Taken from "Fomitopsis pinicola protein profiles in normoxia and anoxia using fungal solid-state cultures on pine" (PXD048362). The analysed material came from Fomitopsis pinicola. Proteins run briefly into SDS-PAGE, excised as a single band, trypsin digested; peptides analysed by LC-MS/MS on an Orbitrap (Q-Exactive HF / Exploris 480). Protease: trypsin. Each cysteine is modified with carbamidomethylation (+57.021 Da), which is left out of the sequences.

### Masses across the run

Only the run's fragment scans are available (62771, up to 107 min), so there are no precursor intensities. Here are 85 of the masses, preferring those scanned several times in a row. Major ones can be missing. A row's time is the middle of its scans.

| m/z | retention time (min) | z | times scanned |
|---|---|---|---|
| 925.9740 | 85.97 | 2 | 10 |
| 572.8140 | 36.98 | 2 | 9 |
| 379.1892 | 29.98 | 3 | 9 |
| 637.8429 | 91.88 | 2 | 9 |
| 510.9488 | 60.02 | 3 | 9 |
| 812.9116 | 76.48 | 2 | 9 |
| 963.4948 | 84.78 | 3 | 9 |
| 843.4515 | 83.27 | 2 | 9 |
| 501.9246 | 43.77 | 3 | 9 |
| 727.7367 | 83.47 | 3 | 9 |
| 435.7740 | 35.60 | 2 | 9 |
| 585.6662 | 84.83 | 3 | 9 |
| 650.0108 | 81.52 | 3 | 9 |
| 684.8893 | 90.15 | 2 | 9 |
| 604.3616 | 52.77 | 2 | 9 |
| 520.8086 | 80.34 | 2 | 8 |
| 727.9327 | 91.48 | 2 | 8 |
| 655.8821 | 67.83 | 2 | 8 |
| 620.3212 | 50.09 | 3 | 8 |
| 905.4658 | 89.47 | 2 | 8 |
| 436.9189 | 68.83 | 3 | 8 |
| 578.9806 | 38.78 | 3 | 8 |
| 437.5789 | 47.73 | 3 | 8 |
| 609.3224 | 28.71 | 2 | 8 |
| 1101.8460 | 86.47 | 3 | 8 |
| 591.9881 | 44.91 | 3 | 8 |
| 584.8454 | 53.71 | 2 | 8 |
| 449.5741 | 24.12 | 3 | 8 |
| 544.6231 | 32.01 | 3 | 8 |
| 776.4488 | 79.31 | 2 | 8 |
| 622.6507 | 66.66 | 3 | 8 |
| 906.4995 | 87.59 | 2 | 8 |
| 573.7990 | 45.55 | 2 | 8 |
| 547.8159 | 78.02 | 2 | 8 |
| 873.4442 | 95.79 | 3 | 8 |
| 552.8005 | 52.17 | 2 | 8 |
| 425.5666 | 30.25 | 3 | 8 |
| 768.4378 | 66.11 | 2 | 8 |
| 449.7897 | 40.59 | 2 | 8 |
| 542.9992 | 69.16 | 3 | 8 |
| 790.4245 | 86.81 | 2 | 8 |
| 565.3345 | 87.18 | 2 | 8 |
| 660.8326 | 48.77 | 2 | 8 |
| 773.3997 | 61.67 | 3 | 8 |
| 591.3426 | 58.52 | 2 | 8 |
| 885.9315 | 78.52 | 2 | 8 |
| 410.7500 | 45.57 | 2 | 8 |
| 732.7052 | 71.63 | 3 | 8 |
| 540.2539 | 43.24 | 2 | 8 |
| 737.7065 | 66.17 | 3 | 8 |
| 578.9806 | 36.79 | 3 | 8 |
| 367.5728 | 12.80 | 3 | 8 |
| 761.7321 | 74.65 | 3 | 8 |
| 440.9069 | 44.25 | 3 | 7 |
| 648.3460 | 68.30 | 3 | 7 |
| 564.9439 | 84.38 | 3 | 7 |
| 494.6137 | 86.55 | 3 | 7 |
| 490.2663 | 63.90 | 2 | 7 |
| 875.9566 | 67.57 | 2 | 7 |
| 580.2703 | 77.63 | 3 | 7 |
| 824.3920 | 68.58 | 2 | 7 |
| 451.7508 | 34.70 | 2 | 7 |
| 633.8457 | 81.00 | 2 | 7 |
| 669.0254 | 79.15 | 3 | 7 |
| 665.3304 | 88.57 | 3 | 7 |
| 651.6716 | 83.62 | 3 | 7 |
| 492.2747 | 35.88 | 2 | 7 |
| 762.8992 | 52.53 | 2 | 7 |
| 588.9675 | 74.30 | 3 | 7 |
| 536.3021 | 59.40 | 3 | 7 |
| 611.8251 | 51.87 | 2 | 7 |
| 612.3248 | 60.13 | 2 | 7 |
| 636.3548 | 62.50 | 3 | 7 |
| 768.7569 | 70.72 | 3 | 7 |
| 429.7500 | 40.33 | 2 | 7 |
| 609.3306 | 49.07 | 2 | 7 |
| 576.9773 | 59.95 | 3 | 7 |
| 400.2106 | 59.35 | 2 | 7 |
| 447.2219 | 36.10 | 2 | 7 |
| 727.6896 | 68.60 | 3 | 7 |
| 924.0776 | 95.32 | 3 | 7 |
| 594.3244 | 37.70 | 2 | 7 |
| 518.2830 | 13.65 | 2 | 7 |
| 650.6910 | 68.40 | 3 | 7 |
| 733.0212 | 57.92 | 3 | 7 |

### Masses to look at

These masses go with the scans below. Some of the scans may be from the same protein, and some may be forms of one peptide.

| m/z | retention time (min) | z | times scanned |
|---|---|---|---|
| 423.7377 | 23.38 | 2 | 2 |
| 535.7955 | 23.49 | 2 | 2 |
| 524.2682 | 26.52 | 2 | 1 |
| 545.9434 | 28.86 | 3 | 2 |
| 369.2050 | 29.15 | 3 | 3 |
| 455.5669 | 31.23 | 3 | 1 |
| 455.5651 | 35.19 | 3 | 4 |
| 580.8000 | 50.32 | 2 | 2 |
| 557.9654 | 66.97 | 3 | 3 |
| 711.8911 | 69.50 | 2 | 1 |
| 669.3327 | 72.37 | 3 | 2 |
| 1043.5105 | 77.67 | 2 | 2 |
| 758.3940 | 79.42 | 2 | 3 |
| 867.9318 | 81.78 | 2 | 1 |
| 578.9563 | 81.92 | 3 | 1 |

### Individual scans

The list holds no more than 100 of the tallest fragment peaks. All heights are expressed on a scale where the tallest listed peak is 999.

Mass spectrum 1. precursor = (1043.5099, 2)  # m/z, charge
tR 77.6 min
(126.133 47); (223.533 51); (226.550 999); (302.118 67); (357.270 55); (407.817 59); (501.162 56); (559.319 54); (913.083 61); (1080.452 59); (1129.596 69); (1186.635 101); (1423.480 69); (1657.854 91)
Matches:
1) GAPGMPEM[+15.9949]LGPTGALMGAGLGGK | 35%
2) GAPGM[+15.9949]PEMLGPTGALMGAGLGGK | 25%
3) anything else | 40%
Too few site-determining ions to place the modification firmly.
Peak labels (top candidate):
  559.319 y7
  1129.596 y13
  1186.635 y14

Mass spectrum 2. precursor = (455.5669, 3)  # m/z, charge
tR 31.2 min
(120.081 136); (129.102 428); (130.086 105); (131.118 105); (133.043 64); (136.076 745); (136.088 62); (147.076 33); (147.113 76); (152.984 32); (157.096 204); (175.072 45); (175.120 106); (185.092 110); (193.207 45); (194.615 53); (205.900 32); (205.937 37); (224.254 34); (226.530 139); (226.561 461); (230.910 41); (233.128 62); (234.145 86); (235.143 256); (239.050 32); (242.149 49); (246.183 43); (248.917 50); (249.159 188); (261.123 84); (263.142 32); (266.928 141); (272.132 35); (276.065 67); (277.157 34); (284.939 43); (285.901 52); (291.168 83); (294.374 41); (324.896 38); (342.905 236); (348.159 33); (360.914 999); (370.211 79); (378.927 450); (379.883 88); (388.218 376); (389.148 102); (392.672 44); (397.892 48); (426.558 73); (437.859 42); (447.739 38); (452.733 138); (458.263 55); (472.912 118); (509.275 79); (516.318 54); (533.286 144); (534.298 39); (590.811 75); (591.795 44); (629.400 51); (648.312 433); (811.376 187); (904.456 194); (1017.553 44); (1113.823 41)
Matches:
1) SPYLCDLKPSGK | 99%
Peak labels:
  129.102 y1-H2O
  130.086 y1-NH3
  133.043 immonium C(cam)
  136.076 immonium Y
  147.113 y1
  157.096 a2
  185.092 b2
  194.615 y4^2
  291.168 y3
  348.159 b3
  370.211 y4-H2O
  388.218 y4
  389.148 int LCD
  426.558 y11^3
  452.733 y8^2
  509.275 y9^2
  516.318 y5
  590.811 y10^2
  629.400 y6
  904.456 y8
  1017.553 y9

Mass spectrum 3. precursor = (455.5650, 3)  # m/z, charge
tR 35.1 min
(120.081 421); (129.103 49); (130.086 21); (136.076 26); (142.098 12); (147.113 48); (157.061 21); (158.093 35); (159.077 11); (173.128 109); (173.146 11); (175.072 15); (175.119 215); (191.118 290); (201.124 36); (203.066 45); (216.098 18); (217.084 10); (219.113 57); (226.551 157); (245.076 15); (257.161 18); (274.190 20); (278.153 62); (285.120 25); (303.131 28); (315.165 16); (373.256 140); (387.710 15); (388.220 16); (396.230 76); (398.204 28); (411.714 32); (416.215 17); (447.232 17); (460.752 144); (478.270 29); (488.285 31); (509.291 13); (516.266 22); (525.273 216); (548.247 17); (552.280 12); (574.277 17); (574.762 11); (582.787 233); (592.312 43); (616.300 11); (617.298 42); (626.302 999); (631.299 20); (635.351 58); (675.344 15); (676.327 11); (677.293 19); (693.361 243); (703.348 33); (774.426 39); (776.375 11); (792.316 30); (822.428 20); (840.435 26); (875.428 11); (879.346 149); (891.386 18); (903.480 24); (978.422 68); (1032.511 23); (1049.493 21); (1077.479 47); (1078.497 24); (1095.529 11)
Matches:
1) ISDEERFDVVR | 99%
Peak labels:
  120.081 immonium F
  158.093 y1-NH3
  173.128 a2
  175.072 int SD-CO
  175.119 y1
  201.124 b2
  203.066 int SD
  217.084 int DE-CO
  245.076 int DE
  257.161 y2-NH3
  274.190 y2
  373.256 y3
  396.230 y6^2
  460.752 y7^2
  488.285 y4
  516.266 y8-H2O^2
  525.273 y8^2
  548.247 int ERFD
  574.277 y9-NH3^2
  582.787 y9^2
  617.298 y10-H2O^2
  626.302 y10^2
  635.351 y5
  774.426 y6-NH3
  1032.511 y8-NH3
Likely co-fragmented peptide: AFTNSLMK, 2+, precursor 456.24. Ions: y1 147.113, b2 219.113, y2 278.153, y4 478.270, y5 592.312, y6 693.361, y7 840.435

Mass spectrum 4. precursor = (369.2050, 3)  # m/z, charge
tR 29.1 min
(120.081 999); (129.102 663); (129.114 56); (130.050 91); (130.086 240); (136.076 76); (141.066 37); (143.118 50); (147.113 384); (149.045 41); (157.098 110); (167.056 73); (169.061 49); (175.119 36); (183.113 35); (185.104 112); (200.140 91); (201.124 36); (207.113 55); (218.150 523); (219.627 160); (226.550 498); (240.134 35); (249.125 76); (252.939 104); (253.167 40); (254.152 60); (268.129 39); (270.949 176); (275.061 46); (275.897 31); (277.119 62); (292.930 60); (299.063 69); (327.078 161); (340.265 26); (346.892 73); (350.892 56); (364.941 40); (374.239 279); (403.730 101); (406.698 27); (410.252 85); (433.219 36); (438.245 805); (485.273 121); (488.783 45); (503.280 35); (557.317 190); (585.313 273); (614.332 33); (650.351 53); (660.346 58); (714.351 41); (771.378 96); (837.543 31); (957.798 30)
Matches:
1) EGLRFEGVAK | 99%
Peak labels:
  120.081 immonium F
  129.102 y1-H2O
  129.114 immonium R
  130.086 y1-NH3
  147.113 y1
  157.098 int GV
  169.061 b2-H2O
  200.140 y2-H2O
  201.124 y2-NH3
  218.150 y2
  219.627 b4-H2O^2
  249.125 int FE-CO
  277.119 int FE
  374.239 y4
  403.730 y7^2
  433.219 int RFE
  438.245 b4-H2O
  485.273 y5-H2O
  488.783 y9^2
  503.280 y5
  585.313 b5-H2O
  650.351 y6
  714.351 b6-H2O
  771.378 b7-H2O

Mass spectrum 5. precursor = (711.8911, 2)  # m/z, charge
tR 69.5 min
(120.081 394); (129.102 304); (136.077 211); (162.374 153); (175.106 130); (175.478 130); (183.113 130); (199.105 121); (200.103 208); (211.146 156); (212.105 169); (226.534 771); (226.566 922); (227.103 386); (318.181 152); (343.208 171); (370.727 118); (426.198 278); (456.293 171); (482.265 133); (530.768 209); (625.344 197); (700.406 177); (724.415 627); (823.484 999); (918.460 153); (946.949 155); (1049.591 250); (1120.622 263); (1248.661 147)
Matches:
1) GFIIGHVVPEAQVG | 99%
Peak labels:
  120.081 immonium F
  175.106 y2
  318.181 b3
  426.198 int PEAQ
  625.344 b6
  724.415 b7
  823.484 b8
  918.460 y9-NH3
  1049.591 b10
  1120.622 b11
  1248.661 b12

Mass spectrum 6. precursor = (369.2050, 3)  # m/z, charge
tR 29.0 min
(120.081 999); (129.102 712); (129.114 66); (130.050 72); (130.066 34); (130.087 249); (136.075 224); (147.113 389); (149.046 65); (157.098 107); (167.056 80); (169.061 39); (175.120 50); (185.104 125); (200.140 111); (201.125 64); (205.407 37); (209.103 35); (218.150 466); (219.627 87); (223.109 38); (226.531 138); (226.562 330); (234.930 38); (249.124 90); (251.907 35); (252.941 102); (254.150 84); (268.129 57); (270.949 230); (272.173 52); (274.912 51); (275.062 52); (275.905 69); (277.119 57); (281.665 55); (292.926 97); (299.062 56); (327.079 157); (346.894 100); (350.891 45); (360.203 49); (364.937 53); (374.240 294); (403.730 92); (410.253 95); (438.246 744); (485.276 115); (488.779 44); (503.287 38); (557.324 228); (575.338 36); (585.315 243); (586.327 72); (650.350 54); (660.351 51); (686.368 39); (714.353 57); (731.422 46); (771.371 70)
Same precursor as scan 4 and at about the same time. Shared peaks include scan 4's y1, y2, y4, y5, y6, y7^2 and y9^2.
Matches:
1) EGLRFEGVAK | 99%
Peak labels:
  120.081 immonium F
  129.102 y1-H2O
  129.114 immonium R
  130.087 y1-NH3
  147.113 y1
  157.098 int GV
  169.061 b2-H2O
  200.140 y2-H2O
  201.125 y2-NH3
  218.150 y2
  219.627 b4-H2O^2
  249.124 int FE-CO
  277.119 int FE
  374.240 y4
  403.730 y7^2
  438.246 b4-H2O
  485.276 y5-H2O
  488.779 y9^2
  503.287 y5
  585.315 b5-H2O
  650.350 y6
  714.353 b6-H2O
  771.371 b7-H2O

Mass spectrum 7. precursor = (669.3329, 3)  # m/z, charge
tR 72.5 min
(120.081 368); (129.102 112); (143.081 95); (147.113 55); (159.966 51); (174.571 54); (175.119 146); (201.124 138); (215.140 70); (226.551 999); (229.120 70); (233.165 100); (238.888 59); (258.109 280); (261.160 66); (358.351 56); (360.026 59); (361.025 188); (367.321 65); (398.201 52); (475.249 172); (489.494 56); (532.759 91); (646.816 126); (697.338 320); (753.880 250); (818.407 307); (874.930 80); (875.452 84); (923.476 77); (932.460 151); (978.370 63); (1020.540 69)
Matches:
1) AADIELTIDDFQEVRDR | 99%
Peak labels:
  120.081 immonium F
  143.081 b2
  175.119 y1
  201.124 int DI-CO
  215.140 int LT
  229.120 int DI
  258.109 b3
  475.249 y7^2
  532.759 y8^2
  646.816 y10^2
  697.338 y11^2
  753.880 y12^2
  818.407 y13^2
  932.460 y15^2

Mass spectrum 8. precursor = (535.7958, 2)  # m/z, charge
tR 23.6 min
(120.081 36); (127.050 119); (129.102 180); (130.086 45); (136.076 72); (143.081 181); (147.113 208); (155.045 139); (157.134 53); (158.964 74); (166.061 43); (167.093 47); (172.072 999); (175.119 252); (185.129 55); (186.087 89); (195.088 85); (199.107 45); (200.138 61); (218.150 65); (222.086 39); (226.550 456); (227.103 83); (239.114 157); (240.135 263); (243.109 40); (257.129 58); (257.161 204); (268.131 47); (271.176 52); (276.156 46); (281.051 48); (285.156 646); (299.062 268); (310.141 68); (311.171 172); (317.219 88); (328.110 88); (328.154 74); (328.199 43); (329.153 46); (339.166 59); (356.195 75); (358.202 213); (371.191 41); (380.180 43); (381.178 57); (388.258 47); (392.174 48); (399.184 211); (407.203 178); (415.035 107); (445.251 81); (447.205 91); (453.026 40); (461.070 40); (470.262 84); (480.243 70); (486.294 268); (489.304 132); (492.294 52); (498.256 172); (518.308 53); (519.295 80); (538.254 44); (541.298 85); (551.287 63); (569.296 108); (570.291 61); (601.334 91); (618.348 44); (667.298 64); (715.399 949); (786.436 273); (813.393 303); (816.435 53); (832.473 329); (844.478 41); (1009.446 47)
Matches:
1) GNLAPETAVAK | 99%
Peak labels:
  129.102 y1-H2O
  130.086 y1-NH3
  147.113 y1
  155.045 b2-NH3
  172.072 b2
  200.138 y2-H2O
  218.150 y2
  257.161 a3
  268.131 b3-NH3
  285.156 b3
  317.219 y3
  328.199 a4
  339.166 b4-NH3
  356.195 b4
  358.202 y7^2
  388.258 y4
  489.304 y5
  498.256 int PETAV
  569.296 int PETAVA
  618.348 y6
  715.399 y7
  786.436 y8

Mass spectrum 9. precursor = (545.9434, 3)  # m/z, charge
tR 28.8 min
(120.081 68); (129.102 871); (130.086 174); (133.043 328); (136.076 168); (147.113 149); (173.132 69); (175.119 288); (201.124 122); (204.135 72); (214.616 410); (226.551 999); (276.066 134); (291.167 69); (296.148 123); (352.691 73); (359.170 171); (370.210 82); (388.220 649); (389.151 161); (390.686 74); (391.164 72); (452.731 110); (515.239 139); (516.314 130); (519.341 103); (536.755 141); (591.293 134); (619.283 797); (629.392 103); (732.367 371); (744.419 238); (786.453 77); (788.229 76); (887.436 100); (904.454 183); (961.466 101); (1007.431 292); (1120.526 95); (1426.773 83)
Relative to scan 2, this peptide measures about 271.13 Da heavier. The peaks in common include scan 2's y1, y3, y4, y5, y6, y8 and y8^2. Moved by the same mass: that scan's b3 to 619.283 (b5 here).
Matches:
1) DRSPYLCDLKPSGK | 99%
Peak labels:
  129.102 y1-H2O
  130.086 y1-NH3
  133.043 immonium C(cam)
  136.076 immonium Y
  147.113 y1
  204.135 y2
  276.066 int CD
  291.167 y3
  359.170 b3
  370.210 y4-H2O
  388.220 y4
  389.151 int LCD
  452.731 y8^2
  516.314 y5
  591.293 a5
  619.283 b5
  629.392 y6
  732.367 b6
  744.419 y7
  887.436 y8-NH3
  904.454 y8
  1007.431 b8
  1120.526 b9

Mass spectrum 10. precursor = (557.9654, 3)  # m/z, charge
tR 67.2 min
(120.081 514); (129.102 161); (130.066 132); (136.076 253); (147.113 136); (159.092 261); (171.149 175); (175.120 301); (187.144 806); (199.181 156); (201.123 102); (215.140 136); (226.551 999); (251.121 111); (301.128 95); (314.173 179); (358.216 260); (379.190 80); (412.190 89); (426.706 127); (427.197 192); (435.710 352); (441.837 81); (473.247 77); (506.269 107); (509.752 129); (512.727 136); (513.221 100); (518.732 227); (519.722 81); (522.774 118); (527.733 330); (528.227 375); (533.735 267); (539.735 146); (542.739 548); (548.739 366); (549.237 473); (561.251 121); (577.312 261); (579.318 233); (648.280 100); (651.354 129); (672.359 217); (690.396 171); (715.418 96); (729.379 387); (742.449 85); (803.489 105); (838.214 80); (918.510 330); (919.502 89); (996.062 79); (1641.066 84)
Matches:
1) TINWLVDDAEIARR | 99%
Peak labels:
  159.092 immonium W
  175.120 y1
  187.144 a2
  215.140 b2
  314.173 int AEI
  358.216 y6^2
  473.247 y8^2
  522.774 y9^2
  579.318 y10^2
  672.359 y11^2
  715.418 y6
  729.379 y12^2

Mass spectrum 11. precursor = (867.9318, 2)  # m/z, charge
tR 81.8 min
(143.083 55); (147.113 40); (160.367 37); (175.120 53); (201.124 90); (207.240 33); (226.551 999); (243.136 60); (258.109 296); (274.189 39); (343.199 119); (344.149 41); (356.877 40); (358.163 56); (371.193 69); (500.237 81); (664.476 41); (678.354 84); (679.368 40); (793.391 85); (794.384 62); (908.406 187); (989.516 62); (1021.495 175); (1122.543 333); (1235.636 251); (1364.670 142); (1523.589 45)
Relative to scan 7, this peptide measures about 271.13 Da lighter. Recurring here: that scan's b2, b3 and y1.
Matches:
1) AADIELTIDDFQEVR | 99%
Peak labels:
  143.083 b2
  175.120 y1
  243.136 int IE
  258.109 b3
  274.189 y2
  343.199 a4
  344.149 int IDD
  358.163 int DIE
  371.193 b4
  500.237 b5
  678.354 y5
  793.391 y6
  908.406 y7
  1021.495 y8
  1122.543 y9
  1235.636 y10
  1364.670 y11

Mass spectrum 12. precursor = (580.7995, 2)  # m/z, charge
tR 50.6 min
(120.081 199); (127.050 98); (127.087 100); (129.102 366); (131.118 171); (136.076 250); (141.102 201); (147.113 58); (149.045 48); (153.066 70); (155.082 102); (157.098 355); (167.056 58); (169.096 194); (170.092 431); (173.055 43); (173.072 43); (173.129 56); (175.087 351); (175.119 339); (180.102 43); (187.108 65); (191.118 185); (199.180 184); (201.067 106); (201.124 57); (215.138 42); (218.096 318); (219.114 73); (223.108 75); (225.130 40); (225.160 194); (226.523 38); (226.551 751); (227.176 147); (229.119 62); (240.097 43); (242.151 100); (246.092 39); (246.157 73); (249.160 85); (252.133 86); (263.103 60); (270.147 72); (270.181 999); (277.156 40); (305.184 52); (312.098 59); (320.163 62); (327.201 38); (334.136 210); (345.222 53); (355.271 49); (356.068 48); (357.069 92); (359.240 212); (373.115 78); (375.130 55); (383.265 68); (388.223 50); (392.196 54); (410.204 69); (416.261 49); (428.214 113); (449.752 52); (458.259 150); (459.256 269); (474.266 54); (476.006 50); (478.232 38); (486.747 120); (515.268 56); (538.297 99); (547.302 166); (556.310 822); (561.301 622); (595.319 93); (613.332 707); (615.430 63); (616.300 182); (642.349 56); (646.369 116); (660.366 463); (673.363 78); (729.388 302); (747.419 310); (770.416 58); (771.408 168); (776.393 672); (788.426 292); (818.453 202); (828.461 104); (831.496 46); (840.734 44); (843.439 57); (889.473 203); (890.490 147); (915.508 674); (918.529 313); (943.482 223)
Matches:
1) NMPATVMAAVR | 90%
Peak labels:
  175.119 y1
  218.096 a2
  246.092 b2
  345.222 y3
  416.261 y4
  458.259 y9^2
  515.268 y10-NH3^2
  547.302 y5
  646.369 y6
  747.419 y7
  818.453 y8
  915.508 y9
Likely co-fragmented peptide: AFDVLTNPER, 2+, precursor 581.30. Ions: b2 219.114, y5 616.300, y6 729.388, y7 828.461, y8 943.482

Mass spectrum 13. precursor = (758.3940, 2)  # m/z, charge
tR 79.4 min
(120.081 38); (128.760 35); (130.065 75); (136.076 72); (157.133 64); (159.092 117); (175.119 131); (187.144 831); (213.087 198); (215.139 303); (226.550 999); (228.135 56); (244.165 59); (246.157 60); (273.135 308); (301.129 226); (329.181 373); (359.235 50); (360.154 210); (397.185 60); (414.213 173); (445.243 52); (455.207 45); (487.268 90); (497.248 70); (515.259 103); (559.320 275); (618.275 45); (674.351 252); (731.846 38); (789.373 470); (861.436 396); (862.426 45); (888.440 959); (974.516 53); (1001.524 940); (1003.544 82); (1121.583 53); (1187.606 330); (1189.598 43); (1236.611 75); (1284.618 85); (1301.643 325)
Relative to scan 10, the neutral mass is about 156.10 Da lighter. The peaks in common include that scan's b2 and y1. Moved by the same mass: scan 10's y6 to 559.320 (y5 here).
Matches:
1) TINWLVDDAEIAR | 99%
Peak labels:
  159.092 immonium W
  175.119 y1
  187.144 a2
  215.139 b2
  228.135 int IN
  246.157 y2
  273.135 int NW-CO
  301.129 int NW
  329.181 b3
  414.213 int INW
  487.268 a4
  497.248 b4-H2O
  515.259 b4
  559.320 y5
  674.351 y6
  789.373 y7
  888.440 y8
  1001.524 y9
  1187.606 y10
  1284.618 y11-NH3
  1301.643 y11

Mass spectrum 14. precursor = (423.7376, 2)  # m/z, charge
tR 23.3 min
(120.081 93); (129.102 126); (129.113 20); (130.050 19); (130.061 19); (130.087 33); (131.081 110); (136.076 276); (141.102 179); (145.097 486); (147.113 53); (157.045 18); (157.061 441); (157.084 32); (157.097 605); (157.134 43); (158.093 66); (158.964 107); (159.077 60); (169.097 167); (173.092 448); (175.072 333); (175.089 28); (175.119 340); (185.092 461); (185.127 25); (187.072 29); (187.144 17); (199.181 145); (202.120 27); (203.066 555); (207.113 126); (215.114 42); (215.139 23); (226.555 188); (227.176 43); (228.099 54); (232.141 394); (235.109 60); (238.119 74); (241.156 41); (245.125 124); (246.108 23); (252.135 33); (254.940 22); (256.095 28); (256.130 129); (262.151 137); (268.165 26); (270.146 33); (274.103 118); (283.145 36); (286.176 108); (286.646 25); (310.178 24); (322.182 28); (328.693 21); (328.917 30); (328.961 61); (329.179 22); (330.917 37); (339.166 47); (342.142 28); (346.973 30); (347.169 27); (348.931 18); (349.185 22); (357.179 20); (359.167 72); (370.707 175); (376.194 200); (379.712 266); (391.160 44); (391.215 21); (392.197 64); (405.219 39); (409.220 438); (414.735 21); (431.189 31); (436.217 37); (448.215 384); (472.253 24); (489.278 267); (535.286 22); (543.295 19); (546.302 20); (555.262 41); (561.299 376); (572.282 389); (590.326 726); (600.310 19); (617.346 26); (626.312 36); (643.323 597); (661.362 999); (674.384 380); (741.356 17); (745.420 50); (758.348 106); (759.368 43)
Matches:
1) TALITDGR | 98%
Peak labels:
  129.113 immonium R
  145.097 a2
  158.093 y1-NH3
  173.092 b2
  175.119 y1
  215.114 y2-NH3
  232.141 y2
  268.165 b3-H2O
  286.176 b3
  328.693 y6-H2O^2
  329.179 y6-NH3^2
  347.169 y3
  414.735 parent-H2O^2
  431.189 y4-NH3
  448.215 y4
  561.299 y5
  674.384 y6
  745.420 y7
Likely co-fragmented peptide: SDAYFSR, 2+, precursor 423.19. Ions: b2 203.066, y2 262.151, b3 274.103, y3 409.220, y4 572.282, y5 643.323, y6 758.348

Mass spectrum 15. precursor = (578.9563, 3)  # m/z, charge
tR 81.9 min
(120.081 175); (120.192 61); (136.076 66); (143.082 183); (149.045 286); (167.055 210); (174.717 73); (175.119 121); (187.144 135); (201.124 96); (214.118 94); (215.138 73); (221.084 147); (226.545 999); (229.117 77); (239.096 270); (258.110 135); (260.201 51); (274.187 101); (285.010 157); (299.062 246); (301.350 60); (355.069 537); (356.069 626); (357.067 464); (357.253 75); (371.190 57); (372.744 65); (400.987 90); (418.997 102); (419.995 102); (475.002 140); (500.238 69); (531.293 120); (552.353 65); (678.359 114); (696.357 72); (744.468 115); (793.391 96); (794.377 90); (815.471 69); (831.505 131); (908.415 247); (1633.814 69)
The same neutral mass as scan 11, at another charge and at about the same time. The peaks in common include that scan's b3, b4, b5, y1, y2, y5, y6 and y7.
Matches:
1) AADIELTIDDFQEVR | 99%
Peak labels:
  120.081 immonium F
  143.082 b2
  175.119 y1
  258.110 b3
  274.187 y2
  371.190 b4
  500.238 b5
  531.293 y4
  678.359 y5
  696.357 b7-H2O
  793.391 y6
  908.415 y7

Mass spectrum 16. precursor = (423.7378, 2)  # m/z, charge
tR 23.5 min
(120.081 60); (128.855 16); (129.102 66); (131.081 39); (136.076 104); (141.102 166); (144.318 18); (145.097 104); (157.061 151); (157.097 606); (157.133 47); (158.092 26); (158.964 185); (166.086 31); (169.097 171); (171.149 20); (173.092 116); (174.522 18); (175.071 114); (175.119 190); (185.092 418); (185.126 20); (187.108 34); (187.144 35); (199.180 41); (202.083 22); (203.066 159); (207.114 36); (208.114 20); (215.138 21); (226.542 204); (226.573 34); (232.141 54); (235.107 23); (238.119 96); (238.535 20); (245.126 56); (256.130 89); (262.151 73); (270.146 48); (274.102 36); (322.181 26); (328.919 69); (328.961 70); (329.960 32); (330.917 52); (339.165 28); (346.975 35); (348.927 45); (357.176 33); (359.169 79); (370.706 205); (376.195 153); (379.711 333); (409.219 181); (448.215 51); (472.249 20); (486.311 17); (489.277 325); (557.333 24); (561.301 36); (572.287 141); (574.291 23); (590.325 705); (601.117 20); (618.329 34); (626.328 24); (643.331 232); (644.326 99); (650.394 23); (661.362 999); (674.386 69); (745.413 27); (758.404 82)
The same precursor as scan 14 and at about the same time. Shared peaks include scan 14's b2, y1, y2, y4, y5, y6 and y7.
Matches:
1) TALITDGR | 90%
Peak labels:
  145.097 a2
  158.092 y1-NH3
  173.092 b2
  175.119 y1
  232.141 y2
  448.215 y4
  561.301 y5
  674.386 y6
  745.413 y7

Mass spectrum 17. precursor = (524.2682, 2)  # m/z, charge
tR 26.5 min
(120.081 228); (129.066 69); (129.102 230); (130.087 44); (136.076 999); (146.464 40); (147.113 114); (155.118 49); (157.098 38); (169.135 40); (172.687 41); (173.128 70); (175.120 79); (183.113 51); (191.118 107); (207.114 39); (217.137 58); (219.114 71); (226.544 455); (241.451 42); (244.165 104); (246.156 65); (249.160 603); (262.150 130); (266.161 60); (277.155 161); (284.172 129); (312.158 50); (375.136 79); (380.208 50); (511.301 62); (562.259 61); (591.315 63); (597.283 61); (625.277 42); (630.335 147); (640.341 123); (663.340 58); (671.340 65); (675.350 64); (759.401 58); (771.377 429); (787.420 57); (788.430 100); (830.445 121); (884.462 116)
Matches:
1) YLMENLHK | 99%
Peak labels:
  129.102 y1-H2O
  130.087 y1-NH3
  136.076 immonium Y
  147.113 y1
  249.160 a2
  266.161 y2-H2O
  277.155 b2
  284.172 y2
  312.158 y5-NH3^2
  375.136 int MEN
  511.301 y4
  640.341 y5
  771.377 y6
  884.462 y7

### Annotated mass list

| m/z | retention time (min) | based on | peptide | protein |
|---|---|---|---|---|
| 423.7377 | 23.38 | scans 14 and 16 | TALITDGR | dihydroxy-acid dehydratase (S8EMA7) |
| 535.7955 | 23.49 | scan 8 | GNLAPETAVAK | dihydroxy-acid dehydratase (S8EMA7) |
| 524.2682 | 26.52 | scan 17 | YLMENLHK | dihydroxy-acid dehydratase (S8EMA7) |
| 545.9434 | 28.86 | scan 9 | DRSPYLCDLKPSGK | dihydroxy-acid dehydratase (S8EMA7) |
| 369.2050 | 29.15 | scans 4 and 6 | EGLRFEGVAK | dihydroxy-acid dehydratase (S8EMA7) |
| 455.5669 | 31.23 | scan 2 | SPYLCDLKPSGK | dihydroxy-acid dehydratase (S8EMA7) |
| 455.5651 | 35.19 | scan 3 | ISDEERFDVVR | dihydroxy-acid dehydratase (S8EMA7) |
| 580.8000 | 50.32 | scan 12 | NMPATVMAAVR | dihydroxy-acid dehydratase (S8EMA7) |
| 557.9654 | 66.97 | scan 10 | TINWLVDDAEIARR | dihydroxy-acid dehydratase (S8EMA7) |
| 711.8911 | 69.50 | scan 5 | GFIIGHVVPEAQVG | dihydroxy-acid dehydratase (S8EMA7) |
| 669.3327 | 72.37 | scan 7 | AADIELTIDDFQEVRDR | dihydroxy-acid dehydratase (S8EMA7) |
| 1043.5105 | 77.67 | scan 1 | GAPGMPEM[+15.9949]LGPTGALMGAGLGGK (only a guess) | dihydroxy-acid dehydratase (S8EMA7), if the peptide is right |
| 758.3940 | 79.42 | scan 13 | TINWLVDDAEIAR | dihydroxy-acid dehydratase (S8EMA7) |
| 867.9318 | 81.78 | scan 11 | AADIELTIDDFQEVR | dihydroxy-acid dehydratase (S8EMA7) |
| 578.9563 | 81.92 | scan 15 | AADIELTIDDFQEVR | dihydroxy-acid dehydratase (S8EMA7) |

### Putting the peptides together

- Scans 2, 3, 4, 5, 6, 7, 8, 9, 10, 11, 12, 13, 14, 15, 16 and 17: 13 peptides of dihydroxy-acid dehydratase (FOMPIDRAFT_1021759, S8EMA7, Fomitopsis schrenkii). These scans cover residues 147-157, 207-217, 315-351, 417-427, 432-441, 496-503, 510-523 and 543-556 of its 594 residues. Scan 1 may belong here too.